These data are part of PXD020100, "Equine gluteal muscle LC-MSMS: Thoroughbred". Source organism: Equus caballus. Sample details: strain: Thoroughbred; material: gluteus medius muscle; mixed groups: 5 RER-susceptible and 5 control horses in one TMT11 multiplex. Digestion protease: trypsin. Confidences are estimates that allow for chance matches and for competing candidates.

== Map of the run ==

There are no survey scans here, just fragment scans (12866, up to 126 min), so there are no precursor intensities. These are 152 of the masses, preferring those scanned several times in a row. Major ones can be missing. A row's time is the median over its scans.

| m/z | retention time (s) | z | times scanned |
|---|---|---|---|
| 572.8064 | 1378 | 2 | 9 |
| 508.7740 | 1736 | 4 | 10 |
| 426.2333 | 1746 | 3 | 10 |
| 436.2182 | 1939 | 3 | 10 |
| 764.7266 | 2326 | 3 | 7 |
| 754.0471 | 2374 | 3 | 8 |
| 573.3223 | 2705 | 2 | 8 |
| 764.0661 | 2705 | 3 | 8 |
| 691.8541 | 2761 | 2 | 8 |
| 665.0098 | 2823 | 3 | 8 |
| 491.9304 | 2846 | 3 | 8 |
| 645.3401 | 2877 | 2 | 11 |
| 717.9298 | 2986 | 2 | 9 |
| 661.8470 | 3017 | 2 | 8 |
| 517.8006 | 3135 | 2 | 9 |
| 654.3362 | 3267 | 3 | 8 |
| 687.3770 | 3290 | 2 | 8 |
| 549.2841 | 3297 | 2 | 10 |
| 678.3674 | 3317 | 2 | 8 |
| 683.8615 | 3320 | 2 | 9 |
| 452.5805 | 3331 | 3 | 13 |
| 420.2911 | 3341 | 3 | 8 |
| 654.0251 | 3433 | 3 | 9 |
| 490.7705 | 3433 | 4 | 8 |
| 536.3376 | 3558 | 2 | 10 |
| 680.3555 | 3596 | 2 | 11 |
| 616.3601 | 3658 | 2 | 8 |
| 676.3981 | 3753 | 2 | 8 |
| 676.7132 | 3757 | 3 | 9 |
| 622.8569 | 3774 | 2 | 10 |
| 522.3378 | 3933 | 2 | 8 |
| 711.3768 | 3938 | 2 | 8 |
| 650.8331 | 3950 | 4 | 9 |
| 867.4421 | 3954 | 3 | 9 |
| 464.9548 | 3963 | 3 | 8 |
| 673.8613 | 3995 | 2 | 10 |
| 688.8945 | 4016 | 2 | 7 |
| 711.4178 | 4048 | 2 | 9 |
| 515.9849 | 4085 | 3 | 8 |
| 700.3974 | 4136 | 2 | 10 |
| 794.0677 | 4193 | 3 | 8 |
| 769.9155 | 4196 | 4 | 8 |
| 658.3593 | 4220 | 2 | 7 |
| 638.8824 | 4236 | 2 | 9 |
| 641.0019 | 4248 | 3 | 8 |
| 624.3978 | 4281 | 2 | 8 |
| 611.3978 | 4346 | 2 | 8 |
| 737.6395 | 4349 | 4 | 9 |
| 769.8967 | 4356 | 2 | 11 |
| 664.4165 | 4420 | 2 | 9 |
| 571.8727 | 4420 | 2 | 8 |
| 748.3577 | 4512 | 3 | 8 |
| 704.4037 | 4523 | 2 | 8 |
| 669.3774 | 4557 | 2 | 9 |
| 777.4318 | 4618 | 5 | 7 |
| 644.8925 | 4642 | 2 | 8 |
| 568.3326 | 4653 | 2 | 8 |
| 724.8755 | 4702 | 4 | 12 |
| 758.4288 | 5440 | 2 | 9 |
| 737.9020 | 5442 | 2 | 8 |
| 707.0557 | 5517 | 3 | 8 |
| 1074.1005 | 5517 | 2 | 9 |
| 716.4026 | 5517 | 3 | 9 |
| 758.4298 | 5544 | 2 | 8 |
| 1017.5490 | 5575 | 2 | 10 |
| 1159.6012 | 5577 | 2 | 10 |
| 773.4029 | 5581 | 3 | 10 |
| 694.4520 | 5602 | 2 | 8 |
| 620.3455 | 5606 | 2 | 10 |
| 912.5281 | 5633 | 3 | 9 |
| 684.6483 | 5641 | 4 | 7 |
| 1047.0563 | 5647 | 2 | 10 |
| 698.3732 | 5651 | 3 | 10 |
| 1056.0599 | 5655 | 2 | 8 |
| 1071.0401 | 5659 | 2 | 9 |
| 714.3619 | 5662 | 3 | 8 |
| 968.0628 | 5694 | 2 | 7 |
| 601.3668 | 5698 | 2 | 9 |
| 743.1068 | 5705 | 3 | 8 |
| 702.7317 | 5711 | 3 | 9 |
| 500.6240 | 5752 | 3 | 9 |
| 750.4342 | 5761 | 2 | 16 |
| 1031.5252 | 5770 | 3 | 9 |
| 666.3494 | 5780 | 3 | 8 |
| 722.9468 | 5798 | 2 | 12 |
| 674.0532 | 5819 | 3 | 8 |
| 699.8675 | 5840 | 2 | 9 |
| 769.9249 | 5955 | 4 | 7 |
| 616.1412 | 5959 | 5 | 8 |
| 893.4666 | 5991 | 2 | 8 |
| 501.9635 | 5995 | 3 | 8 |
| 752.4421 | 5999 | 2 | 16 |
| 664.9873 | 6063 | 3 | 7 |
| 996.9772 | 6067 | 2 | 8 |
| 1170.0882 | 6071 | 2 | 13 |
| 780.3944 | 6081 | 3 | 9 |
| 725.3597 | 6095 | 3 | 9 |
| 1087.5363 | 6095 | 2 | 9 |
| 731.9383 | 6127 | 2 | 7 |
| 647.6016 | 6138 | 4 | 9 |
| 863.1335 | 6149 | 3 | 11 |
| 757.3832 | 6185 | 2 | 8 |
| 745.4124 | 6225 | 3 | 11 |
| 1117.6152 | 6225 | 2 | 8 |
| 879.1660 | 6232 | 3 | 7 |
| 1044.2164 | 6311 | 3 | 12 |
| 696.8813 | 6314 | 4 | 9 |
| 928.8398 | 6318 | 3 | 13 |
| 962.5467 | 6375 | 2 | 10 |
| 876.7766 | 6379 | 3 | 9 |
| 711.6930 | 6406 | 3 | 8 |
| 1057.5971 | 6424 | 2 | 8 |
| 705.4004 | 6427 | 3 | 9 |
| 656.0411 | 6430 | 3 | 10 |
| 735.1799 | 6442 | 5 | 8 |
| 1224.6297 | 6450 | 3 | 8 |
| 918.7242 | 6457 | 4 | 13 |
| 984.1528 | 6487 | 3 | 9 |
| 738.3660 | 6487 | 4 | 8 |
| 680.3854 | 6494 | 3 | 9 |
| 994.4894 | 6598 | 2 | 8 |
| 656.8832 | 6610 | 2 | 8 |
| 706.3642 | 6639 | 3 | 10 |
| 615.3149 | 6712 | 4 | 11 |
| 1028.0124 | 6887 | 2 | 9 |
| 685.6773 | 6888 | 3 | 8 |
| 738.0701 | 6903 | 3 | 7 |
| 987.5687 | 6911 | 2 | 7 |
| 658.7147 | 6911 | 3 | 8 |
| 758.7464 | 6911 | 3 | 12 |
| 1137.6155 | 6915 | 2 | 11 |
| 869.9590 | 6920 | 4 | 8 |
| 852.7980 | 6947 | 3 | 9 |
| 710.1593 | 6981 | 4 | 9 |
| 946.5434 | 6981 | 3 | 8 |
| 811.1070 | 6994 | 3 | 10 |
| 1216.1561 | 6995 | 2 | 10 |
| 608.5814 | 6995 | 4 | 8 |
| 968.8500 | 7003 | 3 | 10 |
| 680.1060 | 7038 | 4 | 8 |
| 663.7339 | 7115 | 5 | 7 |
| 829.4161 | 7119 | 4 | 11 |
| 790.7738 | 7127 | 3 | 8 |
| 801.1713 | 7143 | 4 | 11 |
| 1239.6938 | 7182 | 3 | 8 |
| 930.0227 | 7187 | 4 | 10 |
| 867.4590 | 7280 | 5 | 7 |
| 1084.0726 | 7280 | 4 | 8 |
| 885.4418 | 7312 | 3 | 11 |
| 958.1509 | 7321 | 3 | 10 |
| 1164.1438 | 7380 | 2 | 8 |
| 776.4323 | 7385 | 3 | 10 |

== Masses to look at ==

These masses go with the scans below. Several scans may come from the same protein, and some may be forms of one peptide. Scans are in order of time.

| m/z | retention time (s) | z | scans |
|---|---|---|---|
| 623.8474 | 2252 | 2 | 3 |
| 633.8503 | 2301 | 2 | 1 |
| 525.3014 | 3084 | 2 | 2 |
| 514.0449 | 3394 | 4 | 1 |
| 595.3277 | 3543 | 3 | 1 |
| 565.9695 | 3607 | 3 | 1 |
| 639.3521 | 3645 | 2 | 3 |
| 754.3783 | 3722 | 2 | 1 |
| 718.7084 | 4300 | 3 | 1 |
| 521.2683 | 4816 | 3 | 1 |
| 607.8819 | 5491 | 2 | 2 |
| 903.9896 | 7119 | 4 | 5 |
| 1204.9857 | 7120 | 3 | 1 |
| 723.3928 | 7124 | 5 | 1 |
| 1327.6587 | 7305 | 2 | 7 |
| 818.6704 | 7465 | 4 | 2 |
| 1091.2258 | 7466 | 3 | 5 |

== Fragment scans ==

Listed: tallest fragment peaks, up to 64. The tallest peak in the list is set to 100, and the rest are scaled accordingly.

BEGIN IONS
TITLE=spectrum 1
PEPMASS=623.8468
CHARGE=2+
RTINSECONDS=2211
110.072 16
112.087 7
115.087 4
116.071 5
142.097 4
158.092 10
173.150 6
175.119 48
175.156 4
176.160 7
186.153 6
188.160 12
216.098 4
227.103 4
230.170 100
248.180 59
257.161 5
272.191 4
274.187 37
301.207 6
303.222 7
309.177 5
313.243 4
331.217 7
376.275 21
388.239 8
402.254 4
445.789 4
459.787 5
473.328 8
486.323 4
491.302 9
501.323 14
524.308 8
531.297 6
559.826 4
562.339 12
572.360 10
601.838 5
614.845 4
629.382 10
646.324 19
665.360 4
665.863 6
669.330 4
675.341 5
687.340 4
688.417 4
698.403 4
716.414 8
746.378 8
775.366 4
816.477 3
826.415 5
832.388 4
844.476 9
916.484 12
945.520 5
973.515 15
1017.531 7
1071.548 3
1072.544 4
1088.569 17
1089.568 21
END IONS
Annotated peaks: 112.09 [imm(R-NH3)] | 158.09 [y1-NH3] | 175.12 [y1] | 216.10 [int(AGS)] | 230.17 [cleaved tag] | 257.16 [y2-NH3] | 274.19 [y2] | 303.22 [a1] | 331.22 [b1] | 388.24 [b2] | 473.33 [a3] | 501.32 [b3] | 572.36 [b4] | 614.85 [precursor-H2O++] | 629.38 [b5] | 675.34 [y6] | 688.42 [a6] | 698.40 [b6-H2O] | 716.41 [b6] | 746.38 [y7] | 816.48 [a7] | 844.48 [b7] | 916.48 [y9] | 945.52 [a8] | 973.52 [b8]
Sequence: [TMT6plex]-TGIAGSQEVR [near certain, 99%]
Protein: Syntrophin beta 1 (SNTB1, A0A5F5PNE8)

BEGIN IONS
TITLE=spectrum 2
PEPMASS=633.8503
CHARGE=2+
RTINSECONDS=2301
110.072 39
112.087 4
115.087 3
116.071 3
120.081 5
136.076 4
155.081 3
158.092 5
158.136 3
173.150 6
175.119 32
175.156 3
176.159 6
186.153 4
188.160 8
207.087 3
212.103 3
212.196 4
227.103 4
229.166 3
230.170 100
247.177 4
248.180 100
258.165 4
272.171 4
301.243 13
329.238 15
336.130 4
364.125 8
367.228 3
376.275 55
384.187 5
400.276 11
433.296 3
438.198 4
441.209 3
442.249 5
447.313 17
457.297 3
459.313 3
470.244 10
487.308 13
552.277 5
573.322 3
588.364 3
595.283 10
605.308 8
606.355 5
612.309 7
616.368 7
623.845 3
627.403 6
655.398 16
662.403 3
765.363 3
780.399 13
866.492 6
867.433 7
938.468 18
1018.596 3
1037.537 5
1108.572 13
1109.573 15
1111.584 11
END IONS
Annotated peaks: 112.09 [imm(R-NH3)] | 158.09 [y1-NH3] | 175.12 [y1] | 212.10 [int(PGG)] | 230.17 [cleaved tag] | 301.24 [a1] | 329.24 [b1] | 384.19 [y3-NH3] | 400.28 [b2] | 438.20 [int(PGGPE)] | 441.21 [y4-NH3] | 459.31 [a3] | 487.31 [b3] | 595.28 [y6-NH3] | 612.31 [y6] | 627.40 [a5] | 655.40 [b5] | 780.40 [y8] | 866.49 [b8] | 867.43 [y9] | 938.47 [y10]
Sequence: [TMT6plex]-VASPAPGGPER [near certain, 99%]
Protein: non-specific serine/threonine protein kinase (SPEG, A0A3Q2LQW8)

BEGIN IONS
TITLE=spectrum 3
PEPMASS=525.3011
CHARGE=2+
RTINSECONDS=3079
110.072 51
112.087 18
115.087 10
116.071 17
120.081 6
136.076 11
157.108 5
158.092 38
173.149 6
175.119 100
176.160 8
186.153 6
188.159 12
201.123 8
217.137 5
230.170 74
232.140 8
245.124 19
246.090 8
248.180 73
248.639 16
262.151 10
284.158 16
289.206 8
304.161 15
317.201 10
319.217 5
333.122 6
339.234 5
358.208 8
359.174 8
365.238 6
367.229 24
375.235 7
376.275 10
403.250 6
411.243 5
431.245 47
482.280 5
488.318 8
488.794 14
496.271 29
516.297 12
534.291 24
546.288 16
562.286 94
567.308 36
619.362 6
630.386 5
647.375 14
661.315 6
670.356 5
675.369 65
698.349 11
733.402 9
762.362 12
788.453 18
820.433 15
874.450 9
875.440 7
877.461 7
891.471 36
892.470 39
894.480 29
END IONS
Annotated peaks: 112.09 [imm(R-NH3)] | 157.11 [y1-H2O] | 158.09 [y1-NH3] | 175.12 [y1] | 230.17 [cleaved tag] | 245.12 [y2-NH3] | 262.15 [y2] | 289.21 [a1] | 317.20 [b1] | 358.21 [y3-NH3] | 359.17 [int(NML)] | 375.24 [y3] | 403.25 [a2] | 431.25 [b2] | 488.32 [y4] | 516.30 [precursor-H2O++] | 534.29 [a3] | 562.29 [b3] | 619.36 [y5] | 647.38 [a4] | 675.37 [b4] | 733.40 [y6] | 788.45 [b5]
Sequence: [TMT6plex]-SNMLLSR [near certain, 99%]
Protein: Nipsnap homolog 2 (NIPSNAP2, F6SCB6)

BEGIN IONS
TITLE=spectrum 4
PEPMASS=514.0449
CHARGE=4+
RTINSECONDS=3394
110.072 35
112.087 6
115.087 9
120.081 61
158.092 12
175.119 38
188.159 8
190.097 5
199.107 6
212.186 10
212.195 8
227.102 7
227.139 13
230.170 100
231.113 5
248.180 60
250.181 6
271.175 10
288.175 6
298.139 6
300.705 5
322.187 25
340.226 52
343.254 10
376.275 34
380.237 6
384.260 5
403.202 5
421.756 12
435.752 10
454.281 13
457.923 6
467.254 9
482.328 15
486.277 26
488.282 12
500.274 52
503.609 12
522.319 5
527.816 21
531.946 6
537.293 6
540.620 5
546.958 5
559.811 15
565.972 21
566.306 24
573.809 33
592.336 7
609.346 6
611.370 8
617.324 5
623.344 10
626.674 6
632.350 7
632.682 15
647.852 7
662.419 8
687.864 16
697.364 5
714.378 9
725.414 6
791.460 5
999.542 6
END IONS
Annotated peaks: 112.09 [imm(R-NH3)] | 120.08 [imm(F)] | 230.17 [cleaved tag] | 250.18 [b2++] | 340.23 [y3++] | 343.25 [b1] | 376.28 [y1] | 435.75 [b5++] | 454.28 [y5++] | 482.33 [b2-NH3] | 500.27 [b6++] | 527.82 [y6++] | 573.81 [b7++] | 592.34 [y7++] | 611.37 [b3-NH3] | 623.34 [b8++] | 647.85 [y8-NH3++] | 662.42 [y3-NH3] | 687.86 [b9++] | 725.41 [b4-NH3] | 791.46 [y4-NH3] | 999.54 [b6]
Sequence: [TMT6plex]-LRENQEFVEFRK[TMT6plex] [near certain, 99%]
Protein: Nipsnap homolog 2 (NIPSNAP2, F6SCB6)

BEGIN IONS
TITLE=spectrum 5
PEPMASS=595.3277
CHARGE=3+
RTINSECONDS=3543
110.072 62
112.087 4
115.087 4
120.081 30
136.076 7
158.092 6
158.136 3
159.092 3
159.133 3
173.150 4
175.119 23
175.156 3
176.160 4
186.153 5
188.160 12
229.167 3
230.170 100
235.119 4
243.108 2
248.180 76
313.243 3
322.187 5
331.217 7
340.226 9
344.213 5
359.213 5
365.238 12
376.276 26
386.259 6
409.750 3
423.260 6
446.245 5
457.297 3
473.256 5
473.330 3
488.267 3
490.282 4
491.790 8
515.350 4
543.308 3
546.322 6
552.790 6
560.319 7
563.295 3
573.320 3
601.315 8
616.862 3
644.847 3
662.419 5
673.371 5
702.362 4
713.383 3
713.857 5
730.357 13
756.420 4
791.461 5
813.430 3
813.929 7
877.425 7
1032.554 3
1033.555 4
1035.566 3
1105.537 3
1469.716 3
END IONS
Compared with scan 4, this peptide measures about 269.19 Da lighter. The peaks in common include scan 4's y1 and y3++. Moved by the same mass: scan 4's b6 to 730.36 (b4 here).
Annotated peaks: 112.09 [imm(R-NH3)] | 120.08 [imm(F)] | 230.17 [cleaved tag] | 331.22 [a1] | 340.23 [y3++] | 359.21 [b1] | 376.28 [y1] | 473.26 [b2] | 515.35 [y2-NH3] | 573.32 [a3] | 601.32 [b3] | 662.42 [y3-NH3] | 702.36 [a4] | 713.38 [y9++] | 730.36 [b4] | 791.46 [y4-NH3] | 877.43 [b5] | 1105.54 [b7]
Sequence: [TMT6plex]-ENQEFVEFRK[TMT6plex] [near certain, 99%]
Protein: Nipsnap homolog 2 (NIPSNAP2, F6SCB6)

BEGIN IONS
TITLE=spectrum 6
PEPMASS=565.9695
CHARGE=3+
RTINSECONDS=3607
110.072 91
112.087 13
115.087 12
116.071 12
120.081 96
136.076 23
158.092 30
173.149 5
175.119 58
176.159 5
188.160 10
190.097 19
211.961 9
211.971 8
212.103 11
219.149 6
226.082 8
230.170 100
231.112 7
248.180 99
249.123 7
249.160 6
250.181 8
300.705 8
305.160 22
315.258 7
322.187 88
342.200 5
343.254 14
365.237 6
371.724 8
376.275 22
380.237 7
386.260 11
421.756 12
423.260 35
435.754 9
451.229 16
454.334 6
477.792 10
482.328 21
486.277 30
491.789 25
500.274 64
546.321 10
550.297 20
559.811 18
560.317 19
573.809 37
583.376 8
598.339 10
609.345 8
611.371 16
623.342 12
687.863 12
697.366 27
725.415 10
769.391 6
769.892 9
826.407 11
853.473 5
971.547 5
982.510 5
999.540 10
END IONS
Against scan 4, the neutral mass is about 357.26 Da lighter. The peaks in common include scan 4's b1, b2++, b5++, b6, b6++, b7++, b8++ and b9++.
Annotated peaks: 112.09 [imm(R-NH3)] | 120.08 [imm(F)] | 158.09 [y1-NH3] | 175.12 [y1] | 230.17 [cleaved tag] | 250.18 [b2++] | 305.16 [y2-NH3] | 315.26 [a1] | 322.19 [y2] | 343.25 [b1] | 371.72 [b4++] | 435.75 [b5++] | 451.23 [y3] | 482.33 [b2-NH3] | 500.27 [b6++] | 550.30 [y4] | 573.81 [b7++] | 611.37 [b3-NH3] | 623.34 [b8++] | 687.86 [b9++] | 697.37 [y5] | 725.42 [b4-NH3] | 826.41 [y6] | 853.47 [b5-NH3] | 971.55 [a6] | 982.51 [b6-NH3] | 999.54 [b6]
Sequence: [TMT6plex]-LRENQEFVEFR [near certain, 99%]
Protein: Nipsnap homolog 2 (NIPSNAP2, F6SCB6)

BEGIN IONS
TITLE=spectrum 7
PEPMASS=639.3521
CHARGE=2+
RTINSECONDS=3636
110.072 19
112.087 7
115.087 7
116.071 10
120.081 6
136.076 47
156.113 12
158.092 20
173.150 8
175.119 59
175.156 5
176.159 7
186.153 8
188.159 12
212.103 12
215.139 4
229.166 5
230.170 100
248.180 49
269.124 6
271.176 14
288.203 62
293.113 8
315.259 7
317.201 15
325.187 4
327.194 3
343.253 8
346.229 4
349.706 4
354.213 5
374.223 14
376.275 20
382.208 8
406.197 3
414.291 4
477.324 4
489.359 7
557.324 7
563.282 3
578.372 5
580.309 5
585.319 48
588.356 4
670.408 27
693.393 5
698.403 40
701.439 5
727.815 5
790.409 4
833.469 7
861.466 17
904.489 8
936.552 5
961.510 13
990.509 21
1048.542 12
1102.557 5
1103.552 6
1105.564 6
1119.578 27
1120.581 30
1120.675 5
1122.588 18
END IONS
Annotated peaks: 112.09 [imm(R-NH3)] | 136.08 [imm(Y)] | 158.09 [y1-NH3] | 175.12 [y1] | 212.10 [int(PN)] | 230.17 [cleaved tag] | 269.12 [int(GPN)] | 271.18 [y2-NH3] | 288.20 [y2] | 293.11 [int(YE)] | 317.20 [b1] | 325.19 [int(PNI)] | 346.23 [a2] | 374.22 [b2] | 382.21 [int(GPNI)] | 406.20 [int(IYE)] | 557.32 [a4] | 563.28 [y4-NH3] | 580.31 [y4] | 585.32 [b4] | 670.41 [a5] | 693.39 [y5] | 698.40 [b5] | 790.41 [y6-NH3] | 833.47 [a6] | 861.47 [b6] | 904.49 [y7] | 961.51 [y8] | 990.51 [b7]
Sequence: [TMT6plex]-SGPNIYELR [near certain, 99%]
Protein: Nipsnap homolog 2 (NIPSNAP2, F6SCB6)

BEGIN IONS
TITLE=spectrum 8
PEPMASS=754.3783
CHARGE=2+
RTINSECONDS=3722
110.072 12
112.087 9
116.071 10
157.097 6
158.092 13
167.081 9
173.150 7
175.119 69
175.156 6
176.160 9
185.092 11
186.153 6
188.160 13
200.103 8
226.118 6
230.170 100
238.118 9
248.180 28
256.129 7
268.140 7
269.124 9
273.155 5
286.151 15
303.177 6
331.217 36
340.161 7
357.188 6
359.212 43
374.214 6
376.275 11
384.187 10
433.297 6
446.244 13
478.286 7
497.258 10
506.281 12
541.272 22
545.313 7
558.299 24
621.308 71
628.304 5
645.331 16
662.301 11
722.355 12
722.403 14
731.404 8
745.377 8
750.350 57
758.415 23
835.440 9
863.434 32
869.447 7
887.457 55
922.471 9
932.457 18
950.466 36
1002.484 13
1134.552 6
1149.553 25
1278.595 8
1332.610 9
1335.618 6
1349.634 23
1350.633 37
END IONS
Annotated peaks: 112.09 [imm(R-NH3)] | 157.10 [int(SP-CO)] | 158.09 [y1-NH3] | 167.08 [int(SP-H2O)] | 175.12 [y1] | 185.09 [int(SP)] | 200.10 [int(AQ)] | 230.17 [cleaved tag] | 238.12 [int(PSA-H2O)] | 256.13 [int(PSA)] | 286.15 [y2-NH3] | 303.18 [y2] | 331.22 [a1] | 357.19 [y3-NH3] | 359.21 [b1] | 374.21 [y3] | 384.19 [int(PSAQ)] | 478.29 [a2] | 506.28 [b2] | 541.27 [y5-NH3] | 558.30 [y5] | 621.31 [b3] | 628.30 [y6-NH3] | 645.33 [y6] | 722.36 [a4] | 745.38 [precursor-H2O++] | 750.35 [b4] | 758.42 [y7] | 835.44 [a5] | 863.43 [b5] | 869.45 [y8-H2O] | 887.46 [y8] | 922.47 [a6] | 932.46 [b6-H2O] | 950.47 [b6] | 1002.48 [y9] | 1134.55 [b8] | 1149.55 [y10]
Sequence: [TMT6plex]-EFDELSPSAQR [near certain, 99%]
Protein: Calcium-transporting ATPase (ATP2A2, A0A3Q2L6L9)

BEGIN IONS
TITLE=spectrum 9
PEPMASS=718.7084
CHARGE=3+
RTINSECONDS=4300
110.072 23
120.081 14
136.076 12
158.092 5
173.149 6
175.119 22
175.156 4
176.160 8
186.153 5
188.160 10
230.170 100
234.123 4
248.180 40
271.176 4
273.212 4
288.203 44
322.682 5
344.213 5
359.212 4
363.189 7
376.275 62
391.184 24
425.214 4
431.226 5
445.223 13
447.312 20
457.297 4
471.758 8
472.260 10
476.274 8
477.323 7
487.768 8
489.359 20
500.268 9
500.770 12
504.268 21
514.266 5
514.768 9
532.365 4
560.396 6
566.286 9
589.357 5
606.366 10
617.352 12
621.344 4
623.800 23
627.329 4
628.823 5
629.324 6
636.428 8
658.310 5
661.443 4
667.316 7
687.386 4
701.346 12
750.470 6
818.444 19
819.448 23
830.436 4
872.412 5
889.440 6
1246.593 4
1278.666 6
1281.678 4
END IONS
Annotated peaks: 120.08 [imm(F)] | 230.17 [cleaved tag] | 322.68 [b3++] | 376.28 [y1] | 445.22 [b5++] | 489.36 [y2] | 566.29 [b7++] | 623.80 [b8++] | 627.33 [b3-NH3] | 636.43 [y3] | 658.31 [b9-H2O++] | 667.32 [b9++] | 750.47 [y4] | 872.41 [b5-NH3] | 889.44 [b5] | 1246.59 [b8]
Sequence: [TMT6plex]-REEMNLEDSANFIK[TMT6plex] [near certain, 99%]
Protein: Calcium-transporting ATPase (ATP2A2, A0A3Q2L6L9)

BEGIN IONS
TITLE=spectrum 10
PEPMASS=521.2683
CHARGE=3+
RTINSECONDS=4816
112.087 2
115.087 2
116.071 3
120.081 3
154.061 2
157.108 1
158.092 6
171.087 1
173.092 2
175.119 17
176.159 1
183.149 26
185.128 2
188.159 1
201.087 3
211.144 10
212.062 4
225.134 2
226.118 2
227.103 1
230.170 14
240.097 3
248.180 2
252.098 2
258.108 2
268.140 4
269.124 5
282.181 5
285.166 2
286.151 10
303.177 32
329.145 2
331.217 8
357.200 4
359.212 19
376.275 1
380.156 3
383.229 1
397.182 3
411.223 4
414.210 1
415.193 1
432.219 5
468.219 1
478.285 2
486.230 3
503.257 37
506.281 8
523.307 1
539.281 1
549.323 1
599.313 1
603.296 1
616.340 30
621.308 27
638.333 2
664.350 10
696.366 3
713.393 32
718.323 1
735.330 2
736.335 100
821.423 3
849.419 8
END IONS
Annotated peaks: 112.09 [imm(R-NH3)] | 120.08 [imm(F)] | 157.11 [y1-H2O] | 158.09 [y1-NH3] | 173.09 [int(AE-CO)] | 175.12 [y1] | 183.15 [int(LP-CO)] | 185.13 [int(LA)] | 201.09 [int(AE)] | 211.14 [int(LP)] | 230.17 [cleaved tag] | 240.10 [int(EQ-H2O)] | 258.11 [int(EQ)] | 282.18 [int(PLA)] | 285.17 [y2-H2O] | 286.15 [y2-NH3] | 303.18 [y2] | 329.15 [int(AEQ)] | 331.22 [a1] | 357.20 [y6++] | 359.21 [b1] | 411.22 [int(PLAE)] | 414.21 [y3-H2O] | 415.19 [y3-NH3] | 432.22 [y3] | 478.29 [a2] | 486.23 [y4-NH3] | 503.26 [y4] | 506.28 [b2] | 539.28 [int(PLAEQ)] | 599.31 [y5-NH3] | 603.30 [b3-H2O] | 616.34 [y5] | 621.31 [b3] | 696.37 [y6-NH3] | 713.39 [y6] | 718.32 [b4-H2O] | 736.34 [b4] | 821.42 [a5] | 849.42 [b5]
Sequence: [TMT6plex]-EFDDLPLAEQR [near certain, 99%]
Protein: Calcium-transporting ATPase (ATP2A1, A0A5F5PZQ9)

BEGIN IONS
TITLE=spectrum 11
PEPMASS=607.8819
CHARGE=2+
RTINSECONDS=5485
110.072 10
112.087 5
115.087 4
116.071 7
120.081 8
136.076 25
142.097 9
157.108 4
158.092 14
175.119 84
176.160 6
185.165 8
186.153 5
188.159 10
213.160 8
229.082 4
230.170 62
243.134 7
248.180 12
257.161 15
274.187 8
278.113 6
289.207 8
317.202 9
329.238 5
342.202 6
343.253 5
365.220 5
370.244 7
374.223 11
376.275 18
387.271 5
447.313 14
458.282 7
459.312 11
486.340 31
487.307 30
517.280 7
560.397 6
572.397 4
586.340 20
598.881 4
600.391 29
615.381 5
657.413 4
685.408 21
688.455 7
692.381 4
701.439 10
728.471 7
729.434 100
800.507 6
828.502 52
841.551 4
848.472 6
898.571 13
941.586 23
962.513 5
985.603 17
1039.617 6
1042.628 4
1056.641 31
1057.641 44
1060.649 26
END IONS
Annotated peaks: 112.09 [imm(R-NH3)] | 157.11 [y1-H2O] | 158.09 [y1-NH3] | 175.12 [y1] | 185.17 [int(VL-CO)] | 213.16 [int(VL)] | 230.17 [cleaved tag] | 243.13 [int(LE)] | 257.16 [y2-NH3] | 274.19 [y2] | 289.21 [a1] | 317.20 [b1] | 342.20 [int(LEV)] | 370.24 [y3-NH3] | 374.22 [b2] | 387.27 [y3] | 459.31 [a3] | 486.34 [y4] | 487.31 [b3] | 572.40 [a4] | 598.88 [precursor-H2O++] | 600.39 [b4] | 615.38 [y5] | 701.44 [a5] | 728.47 [y6] | 729.43 [b5] | 800.51 [a6] | 828.50 [b6] | 841.55 [y7] | 898.57 [y8] | 941.59 [b7]
Sequence: [TMT6plex]-SGLLEVLVR [near certain, 99%]
Protein: Syntrophin beta 1 (SNTB1, A0A5F5PNE8)

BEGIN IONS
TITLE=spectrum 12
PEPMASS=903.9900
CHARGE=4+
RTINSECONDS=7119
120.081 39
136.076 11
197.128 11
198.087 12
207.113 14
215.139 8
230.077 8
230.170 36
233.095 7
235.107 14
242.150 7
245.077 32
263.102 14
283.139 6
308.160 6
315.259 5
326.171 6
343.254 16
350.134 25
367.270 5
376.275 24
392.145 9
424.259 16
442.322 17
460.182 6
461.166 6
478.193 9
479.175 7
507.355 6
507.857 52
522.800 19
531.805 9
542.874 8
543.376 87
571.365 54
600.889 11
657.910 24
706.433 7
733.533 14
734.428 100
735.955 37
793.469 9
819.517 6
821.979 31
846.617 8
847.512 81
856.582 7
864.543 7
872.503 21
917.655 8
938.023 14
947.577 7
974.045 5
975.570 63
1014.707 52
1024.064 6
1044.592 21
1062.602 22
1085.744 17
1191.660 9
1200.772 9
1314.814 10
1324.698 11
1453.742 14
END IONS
Annotated peaks: 120.08 [imm(F)] | 136.08 [imm(Y)] | 197.13 [int(IT-H2O)] | 207.11 [int(SF-CO)] | 215.14 [int(IT)] | 230.08 [int(ND)] | 230.17 [cleaved tag] | 233.10 [int(MT)] | 235.11 [int(SF)] | 242.15 [int(LQ)] | 245.08 [int(DE)] | 263.10 [int(FD)] | 315.26 [a1] | 343.25 [b1] | 350.13 [int(SFD)] | 367.27 [y2++] | 376.28 [y1] | 392.15 [int(FDE)] | 442.32 [b2] | 478.19 [int(QSFD)] | 479.18 [int(SFDE)] | 507.86 [y5++] | 543.38 [y6++] | 571.37 [b3] | 600.89 [y7++] | 657.91 [y8++] | 706.43 [a4] | 733.53 [y2] | 734.43 [b4] | 735.96 [y10++] | 793.47 [y11++] | 819.52 [a5] | 821.98 [y12++] | 846.62 [y3] | 847.51 [b5] | 872.50 [y13++] | 917.66 [y4] | 938.02 [y14++] | 947.58 [a6] | 975.57 [b6] | 1014.71 [y5] | 1024.06 [y16++] | 1044.59 [b7-H2O] | 1062.60 [b7] | 1085.74 [y6] | 1191.66 [b8-H2O] | 1200.77 [y7] | 1314.81 [y8] | 1324.70 [b9] | 1453.74 [b10]
Sequence: [TMT6plex]-IVEYLQSFDEITAMTGDGVNDAPALK[TMT6plex]K[TMT6plex] [near certain, 99%]
Protein: Calcium-transporting ATPase (ATP2A1, A0A5F5PZQ9)

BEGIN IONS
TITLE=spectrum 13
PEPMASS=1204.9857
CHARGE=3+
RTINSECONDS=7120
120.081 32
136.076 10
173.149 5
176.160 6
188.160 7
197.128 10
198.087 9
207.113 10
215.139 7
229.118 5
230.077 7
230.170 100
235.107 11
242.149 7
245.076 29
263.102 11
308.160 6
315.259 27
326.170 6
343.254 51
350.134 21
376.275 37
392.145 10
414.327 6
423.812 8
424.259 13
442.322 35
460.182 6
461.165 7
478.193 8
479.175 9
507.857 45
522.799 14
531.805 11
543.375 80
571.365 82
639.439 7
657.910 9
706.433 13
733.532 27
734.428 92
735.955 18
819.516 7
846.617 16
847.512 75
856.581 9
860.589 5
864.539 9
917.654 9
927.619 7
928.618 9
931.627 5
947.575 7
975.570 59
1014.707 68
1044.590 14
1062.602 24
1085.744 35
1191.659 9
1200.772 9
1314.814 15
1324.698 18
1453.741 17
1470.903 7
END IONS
Same neutral mass as scan 12, at another charge and at about the same time. Recurring here: that scan's y5, y5++, y6, y6++, y7, y8, y8++ and y10++.
Annotated peaks: 120.08 [imm(F)] | 136.08 [imm(Y)] | 197.13 [int(IT-H2O)] | 207.11 [int(SF-CO)] | 215.14 [int(IT)] | 229.12 [int(VE)] | 230.08 [int(ND)] | 230.17 [cleaved tag] | 235.11 [int(SF)] | 242.15 [int(LQ)] | 245.08 [int(DE)] | 263.10 [int(FD)] | 315.26 [a1] | 343.25 [b1] | 350.13 [int(SFD)] | 376.28 [y1] | 392.15 [int(FDE)] | 414.33 [a2] | 423.81 [y3++] | 442.32 [b2] | 478.19 [int(QSFD)] | 479.18 [int(SFDE)] | 507.86 [y5++] | 543.38 [y6++] | 571.37 [b3] | 639.44 [int(PALK[TMT6plex])] | 657.91 [y8++] | 706.43 [a4] | 733.53 [y2] | 734.43 [b4] | 735.96 [y10++] | 819.52 [a5] | 846.62 [y3] | 847.51 [b5] | 917.65 [y4] | 947.58 [a6] | 975.57 [b6] | 1014.71 [y5] | 1044.59 [b7-H2O] | 1062.60 [b7] | 1085.74 [y6] | 1191.66 [b8-H2O] | 1200.77 [y7] | 1314.81 [y8] | 1324.70 [b9] | 1453.74 [b10] | 1470.90 [y10]
Sequence: [TMT6plex]-IVEYLQSFDEITAMTGDGVNDAPALK[TMT6plex]K[TMT6plex] [near certain, 99%]
Protein: Calcium-transporting ATPase (ATP2A1, A0A5F5PZQ9)

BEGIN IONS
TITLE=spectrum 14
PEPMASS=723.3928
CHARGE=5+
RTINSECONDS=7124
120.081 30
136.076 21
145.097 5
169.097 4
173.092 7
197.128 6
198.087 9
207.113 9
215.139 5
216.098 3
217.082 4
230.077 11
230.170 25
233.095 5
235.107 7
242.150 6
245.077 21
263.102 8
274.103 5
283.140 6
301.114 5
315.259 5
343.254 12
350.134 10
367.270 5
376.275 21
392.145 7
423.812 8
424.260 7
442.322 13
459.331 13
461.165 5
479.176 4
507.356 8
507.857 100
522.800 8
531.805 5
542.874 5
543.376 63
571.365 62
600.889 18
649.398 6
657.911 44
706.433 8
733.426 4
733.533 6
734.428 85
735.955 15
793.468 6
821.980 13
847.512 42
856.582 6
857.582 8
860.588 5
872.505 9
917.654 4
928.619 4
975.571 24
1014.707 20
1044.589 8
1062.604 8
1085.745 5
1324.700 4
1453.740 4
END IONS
Same neutral mass as scan 12, at another charge and at about the same time. Recurring here: that scan's y6, y6++, y7++, y8++, y10++, y11++, y12++ and y13++.
Annotated peaks: 120.08 [imm(F)] | 136.08 [imm(Y)] | 145.10 [int(TA-CO)] | 169.10 [int(AP)] | 173.09 [int(TA)] | 197.13 [int(IT-H2O)] | 198.09 [int(QS-H2O)] | 207.11 [int(SF-CO)] | 215.14 [int(IT)] | 216.10 [int(QS)] | 217.08 [int(DE-CO)] | 230.08 [int(ND)] | 230.17 [cleaved tag] | 233.10 [int(MT)] | 235.11 [int(SF)] | 242.15 [int(LQ)] | 245.08 [int(DE)] | 263.10 [int(FD)] | 274.10 [int(TGD)] | 301.11 [int(NDA)] | 315.26 [a1] | 343.25 [b1] | 350.13 [int(SFD)] | 367.27 [y2++] | 376.28 [y1] | 392.15 [int(FDE)] | 423.81 [y3++] | 442.32 [b2] | 459.33 [y4++] | 479.18 [int(SFDE)] | 507.86 [y5++] | 543.38 [y6++] | 571.37 [b3] | 600.89 [y7++] | 649.40 [y8-NH3++] | 657.91 [y8++] | 706.43 [a4] | 733.53 [y2] | 734.43 [b4] | 735.96 [y10++] | 793.47 [y11++] | 821.98 [y12++] | 847.51 [b5] | 872.51 [y13++] | 917.65 [y4] | 975.57 [b6] | 1014.71 [y5] | 1044.59 [b7-H2O] | 1062.60 [b7] | 1085.75 [y6] | 1324.70 [b9] | 1453.74 [b10]
Sequence: [TMT6plex]-IVEYLQSFDEITAMTGDGVNDAPALK[TMT6plex]K[TMT6plex] [near certain, 99%]
Protein: Calcium-transporting ATPase (ATP2A1, A0A5F5PZQ9)

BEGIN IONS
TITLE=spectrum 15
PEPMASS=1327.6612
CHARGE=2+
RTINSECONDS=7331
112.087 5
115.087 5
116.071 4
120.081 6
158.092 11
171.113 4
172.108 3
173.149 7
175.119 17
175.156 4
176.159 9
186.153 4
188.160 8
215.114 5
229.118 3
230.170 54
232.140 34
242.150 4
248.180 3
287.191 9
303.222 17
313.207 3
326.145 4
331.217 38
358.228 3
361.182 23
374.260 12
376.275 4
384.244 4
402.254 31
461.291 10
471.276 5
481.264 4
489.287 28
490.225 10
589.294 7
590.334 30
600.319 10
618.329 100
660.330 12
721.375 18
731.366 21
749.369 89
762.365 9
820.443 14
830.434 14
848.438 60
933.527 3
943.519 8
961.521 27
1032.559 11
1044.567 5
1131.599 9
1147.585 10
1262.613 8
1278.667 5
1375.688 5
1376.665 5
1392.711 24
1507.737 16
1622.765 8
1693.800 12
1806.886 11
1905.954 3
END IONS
Annotated peaks: 112.09 [imm(R-NH3)] | 120.08 [imm(F)] | 158.09 [y1-NH3] | 171.11 [int(VA)] | 175.12 [y1] | 215.11 [y2-NH3] | 229.12 [int(VE)] | 230.17 [cleaved tag] | 232.14 [y2] | 242.15 [int(VAA)] | 303.22 [a1] | 331.22 [b1] | 361.18 [y3] | 374.26 [a2] | 384.24 [b2-H2O] | 402.25 [b2] | 461.29 [a3] | 471.28 [b3-H2O] | 489.29 [b3] | 490.23 [y4] | 589.29 [y5] | 590.33 [a4] | 600.32 [b4-H2O] | 618.33 [b4] | 660.33 [y6] | 721.38 [a5] | 731.37 [y7] | 749.37 [b5] | 820.44 [a6] | 830.43 [y8] | 848.44 [b6] | 933.53 [a7] | 943.52 [y9] | 961.52 [b7] | 1032.56 [b8] | 1044.57 [y10] | 1131.60 [y11] | 1147.59 [b9] | 1262.61 [b10] | 1278.67 [y12] | 1375.69 [y13-NH3] | 1376.67 [b11] | 1392.71 [y13] | 1507.74 [y14] | 1622.77 [y15] | 1693.80 [y16] | 1806.89 [y17] | 1905.95 [y18]
Sequence: [TMT6plex]-TASEMVLADDNFSTIVAAVEEGR [near certain, 99%]
Protein: Calcium-transporting ATPase (ATP2A1, A0A5F5PZQ9)

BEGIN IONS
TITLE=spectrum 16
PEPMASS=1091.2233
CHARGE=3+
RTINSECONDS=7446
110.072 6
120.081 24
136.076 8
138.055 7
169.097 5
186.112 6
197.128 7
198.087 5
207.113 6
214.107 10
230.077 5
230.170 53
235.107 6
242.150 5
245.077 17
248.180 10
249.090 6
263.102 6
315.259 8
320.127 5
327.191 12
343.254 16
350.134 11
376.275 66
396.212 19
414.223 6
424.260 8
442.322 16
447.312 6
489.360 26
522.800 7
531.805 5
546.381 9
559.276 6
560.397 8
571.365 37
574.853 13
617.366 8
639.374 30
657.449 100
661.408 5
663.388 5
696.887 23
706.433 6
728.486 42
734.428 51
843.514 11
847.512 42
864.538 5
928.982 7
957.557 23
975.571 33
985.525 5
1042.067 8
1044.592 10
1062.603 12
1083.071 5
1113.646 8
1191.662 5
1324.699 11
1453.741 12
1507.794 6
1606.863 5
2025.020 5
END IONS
Relative to scan 14, the neutral mass is about 341.28 Da lighter. The peaks in common include that scan's b3, b4, b5, b6, b7, b9, b10 and y1.
Annotated peaks: 120.08 [imm(F)] | 136.08 [imm(Y)] | 169.10 [int(AP)] | 207.11 [int(SF-CO)] | 230.08 [int(ND)] | 230.17 [cleaved tag] | 235.11 [int(SF)] | 242.15 [int(LQ)] | 245.08 [int(DE)] | 249.09 [int(M[Oxidation]T)] | 263.10 [int(FD)] | 315.26 [a1] | 320.13 [int(TAM[Oxidation])] | 343.25 [b1] | 350.13 [int(SFD)] | 376.28 [y1] | 442.32 [b2] | 489.36 [y2] | 560.40 [y3] | 571.37 [b3] | 657.45 [y4] | 706.43 [a4] | 728.49 [y5] | 734.43 [b4] | 843.51 [y6] | 847.51 [b5] | 957.56 [y7] | 975.57 [b6] | 1044.59 [b7-H2O] | 1062.60 [b7] | 1113.65 [y9] | 1191.66 [b8-H2O] | 1324.70 [b9] | 1453.74 [b10]
Sequence: [TMT6plex]-IVEYLQSFDEITAM[Oxidation]TGDGVNDAPALK[TMT6plex] [near certain, 99%]
Protein: Calcium-transporting ATPase (ATP2A1, A0A5F5PZQ9)

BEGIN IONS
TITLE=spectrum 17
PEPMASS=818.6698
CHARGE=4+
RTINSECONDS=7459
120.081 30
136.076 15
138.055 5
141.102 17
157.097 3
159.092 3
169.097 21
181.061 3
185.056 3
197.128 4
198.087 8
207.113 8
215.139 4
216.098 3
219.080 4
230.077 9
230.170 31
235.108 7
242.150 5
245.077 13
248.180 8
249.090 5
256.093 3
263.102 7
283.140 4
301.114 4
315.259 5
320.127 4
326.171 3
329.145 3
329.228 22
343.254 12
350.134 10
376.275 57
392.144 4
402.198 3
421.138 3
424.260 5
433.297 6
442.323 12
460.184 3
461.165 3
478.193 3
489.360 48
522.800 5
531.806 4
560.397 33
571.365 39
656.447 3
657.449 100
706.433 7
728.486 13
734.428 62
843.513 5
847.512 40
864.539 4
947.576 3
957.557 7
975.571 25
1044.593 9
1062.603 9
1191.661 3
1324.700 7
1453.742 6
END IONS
The same neutral mass as scan 16, at another charge and at about the same time. The peaks in common include scan 16's b10, y1, y2, y3, y4, y5, y6 and y7.
Annotated peaks: 120.08 [imm(F)] | 136.08 [imm(Y)] | 141.10 [int(AP-CO)] | 157.10 [int(GV)] | 169.10 [int(AP)] | 197.13 [int(IT-H2O)] | 198.09 [int(QS-H2O)] | 207.11 [int(SF-CO)] | 215.14 [int(IT)] | 216.10 [int(QS)] | 219.08 [int(AM[Oxidation])] | 230.08 [int(ND)] | 230.17 [cleaved tag] | 235.11 [int(SF)] | 242.15 [int(LQ)] | 245.08 [int(DE)] | 249.09 [int(M[Oxidation]T)] | 263.10 [int(FD)] | 301.11 [int(NDA)] | 315.26 [a1] | 320.13 [int(TAM[Oxidation])] | 329.15 [int(VND)] | 329.23 [y4++] | 343.25 [b1] | 350.13 [int(SFD)] | 376.28 [y1] | 392.14 [int(FDE)] | 421.14 [int(M[Oxidation]TGD)] | 442.32 [b2] | 478.19 [int(QSFD)] | 489.36 [y2] | 560.40 [y3] | 571.37 [b3] | 657.45 [y4] | 706.43 [a4] | 728.49 [y5] | 734.43 [b4] | 843.51 [y6] | 847.51 [b5] | 947.58 [a6] | 957.56 [y7] | 975.57 [b6] | 1044.59 [b7-H2O] | 1062.60 [b7] | 1191.66 [b8-H2O] | 1324.70 [b9] | 1453.74 [b10]
Sequence: [TMT6plex]-IVEYLQSFDEITAM[Oxidation]TGDGVNDAPALK[TMT6plex] [near certain, 99%]
Protein: Calcium-transporting ATPase (ATP2A1, A0A5F5PZQ9)

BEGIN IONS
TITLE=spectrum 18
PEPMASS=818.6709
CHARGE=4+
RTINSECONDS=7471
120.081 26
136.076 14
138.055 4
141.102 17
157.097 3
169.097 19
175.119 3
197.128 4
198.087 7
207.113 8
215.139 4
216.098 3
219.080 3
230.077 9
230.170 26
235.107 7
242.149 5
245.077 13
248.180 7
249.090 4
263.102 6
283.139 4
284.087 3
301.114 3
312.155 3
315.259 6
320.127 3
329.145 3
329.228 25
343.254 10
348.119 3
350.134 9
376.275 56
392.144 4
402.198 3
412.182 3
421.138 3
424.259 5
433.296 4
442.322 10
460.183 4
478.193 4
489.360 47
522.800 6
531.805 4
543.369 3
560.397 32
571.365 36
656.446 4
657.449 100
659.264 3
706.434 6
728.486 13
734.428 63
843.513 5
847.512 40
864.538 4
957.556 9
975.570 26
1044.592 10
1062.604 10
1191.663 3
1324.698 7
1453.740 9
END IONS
The same precursor as scan 17 and at about the same time. The peaks in common include scan 17's y1, y2, y3, y4, y4++, y5, y6 and y7.
Annotated peaks: 120.08 [imm(F)] | 136.08 [imm(Y)] | 141.10 [int(AP-CO)] | 157.10 [int(GV)] | 169.10 [int(AP)] | 197.13 [int(IT-H2O)] | 198.09 [int(QS-H2O)] | 207.11 [int(SF-CO)] | 215.14 [int(IT)] | 216.10 [int(QS)] | 219.08 [int(AM[Oxidation])] | 230.08 [int(ND)] | 230.17 [cleaved tag] | 235.11 [int(SF)] | 242.15 [int(LQ)] | 245.08 [int(DE)] | 249.09 [int(M[Oxidation]T)] | 263.10 [int(FD)] | 301.11 [int(NDA)] | 315.26 [a1] | 320.13 [int(TAM[Oxidation])] | 329.15 [int(VND)] | 329.23 [y4++] | 343.25 [b1] | 350.13 [int(SFD)] | 376.28 [y1] | 392.14 [int(FDE)] | 421.14 [int(M[Oxidation]TGD)] | 442.32 [b2] | 478.19 [int(QSFD)] | 489.36 [y2] | 543.37 [a3] | 560.40 [y3] | 571.37 [b3] | 657.45 [y4] | 706.43 [a4] | 728.49 [y5] | 734.43 [b4] | 843.51 [y6] | 847.51 [b5] | 957.56 [y7] | 975.57 [b6] | 1044.59 [b7-H2O] | 1062.60 [b7] | 1191.66 [b8-H2O] | 1324.70 [b9] | 1453.74 [b10]
Sequence: [TMT6plex]-IVEYLQSFDEITAM[Oxidation]TGDGVNDAPALK[TMT6plex] [near certain, 99%]
Protein: Calcium-transporting ATPase (ATP2A1, A0A5F5PZQ9)

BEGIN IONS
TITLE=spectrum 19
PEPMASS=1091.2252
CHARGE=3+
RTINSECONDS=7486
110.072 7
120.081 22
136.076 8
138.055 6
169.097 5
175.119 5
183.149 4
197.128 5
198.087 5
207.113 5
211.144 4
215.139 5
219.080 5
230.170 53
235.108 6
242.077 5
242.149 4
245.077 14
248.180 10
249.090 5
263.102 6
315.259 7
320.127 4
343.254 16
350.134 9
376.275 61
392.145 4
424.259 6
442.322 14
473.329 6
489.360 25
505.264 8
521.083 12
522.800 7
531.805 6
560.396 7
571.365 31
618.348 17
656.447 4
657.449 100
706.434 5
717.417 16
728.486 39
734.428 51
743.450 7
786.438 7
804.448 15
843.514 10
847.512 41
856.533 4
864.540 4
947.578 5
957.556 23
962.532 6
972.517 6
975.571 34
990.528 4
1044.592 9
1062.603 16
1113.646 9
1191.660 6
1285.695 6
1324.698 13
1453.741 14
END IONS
The same neutral mass as scan 18, at another charge and at about the same time. Recurring here: scan 18's b10, y1, y2, y3, y4, y5, y6 and y7.
Annotated peaks: 120.08 [imm(F)] | 136.08 [imm(Y)] | 169.10 [int(AP)] | 197.13 [int(IT-H2O)] | 207.11 [int(SF-CO)] | 215.14 [int(IT)] | 219.08 [int(AM[Oxidation])] | 230.17 [cleaved tag] | 235.11 [int(SF)] | 242.15 [int(LQ)] | 245.08 [int(DE)] | 249.09 [int(M[Oxidation]T)] | 263.10 [int(FD)] | 315.26 [a1] | 320.13 [int(TAM[Oxidation])] | 343.25 [b1] | 350.13 [int(SFD)] | 376.28 [y1] | 392.15 [int(FDE)] | 442.32 [b2] | 489.36 [y2] | 505.26 [int(VEYL)] | 560.40 [y3] | 571.37 [b3] | 657.45 [y4] | 706.43 [a4] | 728.49 [y5] | 734.43 [b4] | 843.51 [y6] | 847.51 [b5] | 947.58 [a6] | 957.56 [y7] | 975.57 [b6] | 1044.59 [b7-H2O] | 1062.60 [b7] | 1113.65 [y9] | 1191.66 [b8-H2O] | 1285.70 [y11] | 1324.70 [b9] | 1453.74 [b10]
Sequence: [TMT6plex]-IVEYLQSFDEITAM[Oxidation]TGDGVNDAPALK[TMT6plex] [near certain, 99%]
Protein: Calcium-transporting ATPase (ATP2A1, A0A5F5PZQ9)

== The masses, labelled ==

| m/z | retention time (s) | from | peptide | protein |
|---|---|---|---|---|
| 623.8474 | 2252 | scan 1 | [TMT6plex]-TGIAGSQEVR | SNTB1 |
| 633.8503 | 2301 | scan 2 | [TMT6plex]-VASPAPGGPER | SPEG |
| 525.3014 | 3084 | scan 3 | [TMT6plex]-SNMLLSR | NIPSNAP2 |
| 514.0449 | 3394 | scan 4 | [TMT6plex]-LRENQEFVEFRK[TMT6plex] | NIPSNAP2 |
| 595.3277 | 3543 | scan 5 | [TMT6plex]-ENQEFVEFRK[TMT6plex] | NIPSNAP2 |
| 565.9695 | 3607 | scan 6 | [TMT6plex]-LRENQEFVEFR | NIPSNAP2 |
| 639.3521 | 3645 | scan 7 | [TMT6plex]-SGPNIYELR | NIPSNAP2 |
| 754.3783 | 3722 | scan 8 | [TMT6plex]-EFDELSPSAQR | ATP2A2 |
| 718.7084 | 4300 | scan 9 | [TMT6plex]-REEMNLEDSANFIK[TMT6plex] | ATP2A2 |
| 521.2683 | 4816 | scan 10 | [TMT6plex]-EFDDLPLAEQR | ATP2A1 |
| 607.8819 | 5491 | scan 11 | [TMT6plex]-SGLLEVLVR | SNTB1 |
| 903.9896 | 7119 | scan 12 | [TMT6plex]-IVEYLQSFDEITAMTGDGVNDAPALK[TMT6plex]K[TMT6plex] | ATP2A1 |
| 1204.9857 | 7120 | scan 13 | [TMT6plex]-IVEYLQSFDEITAMTGDGVNDAPALK[TMT6plex]K[TMT6plex] | ATP2A1 |
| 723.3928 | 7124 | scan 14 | [TMT6plex]-IVEYLQSFDEITAMTGDGVNDAPALK[TMT6plex]K[TMT6plex] | ATP2A1 |
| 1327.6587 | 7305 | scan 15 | [TMT6plex]-TASEMVLADDNFSTIVAAVEEGR | ATP2A1 |
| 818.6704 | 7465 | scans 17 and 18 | [TMT6plex]-IVEYLQSFDEITAM[Oxidation]TGDGVNDAPALK[TMT6plex] | ATP2A1 |
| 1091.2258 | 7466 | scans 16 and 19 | [TMT6plex]-IVEYLQSFDEITAM[Oxidation]TGDGVNDAPALK[TMT6plex] | ATP2A1 |

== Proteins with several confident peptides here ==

- Scans 1 and 11: 2 peptides of Syntrophin beta 1 (SNTB1, A0A5F5PNE8). These scans cover residues 23-31 and 351-360 of its 574 residues.
- Scans 3, 4, 5, 6 and 7: 5 peptides of Nipsnap homolog 2 (NIPSNAP2, F6SCB6). These scans cover residues 234-245, 248-254 and 272-280 of its 376 residues.
- Scans 8 and 9: 2 peptides of Calcium-transporting ATPase (ATP2A2, A0A3Q2L6L9). These scans cover residues 572-585 and 656-666 of its 997 residues.
- Scans 10, 12, 13, 14, 15, 16, 17, 18 and 19: 4 peptides of Calcium-transporting ATPase (ATP2A1, A0A5F5PZQ9). These scans cover residues 656-666, 686-712 and 728-750 of its 1000 residues.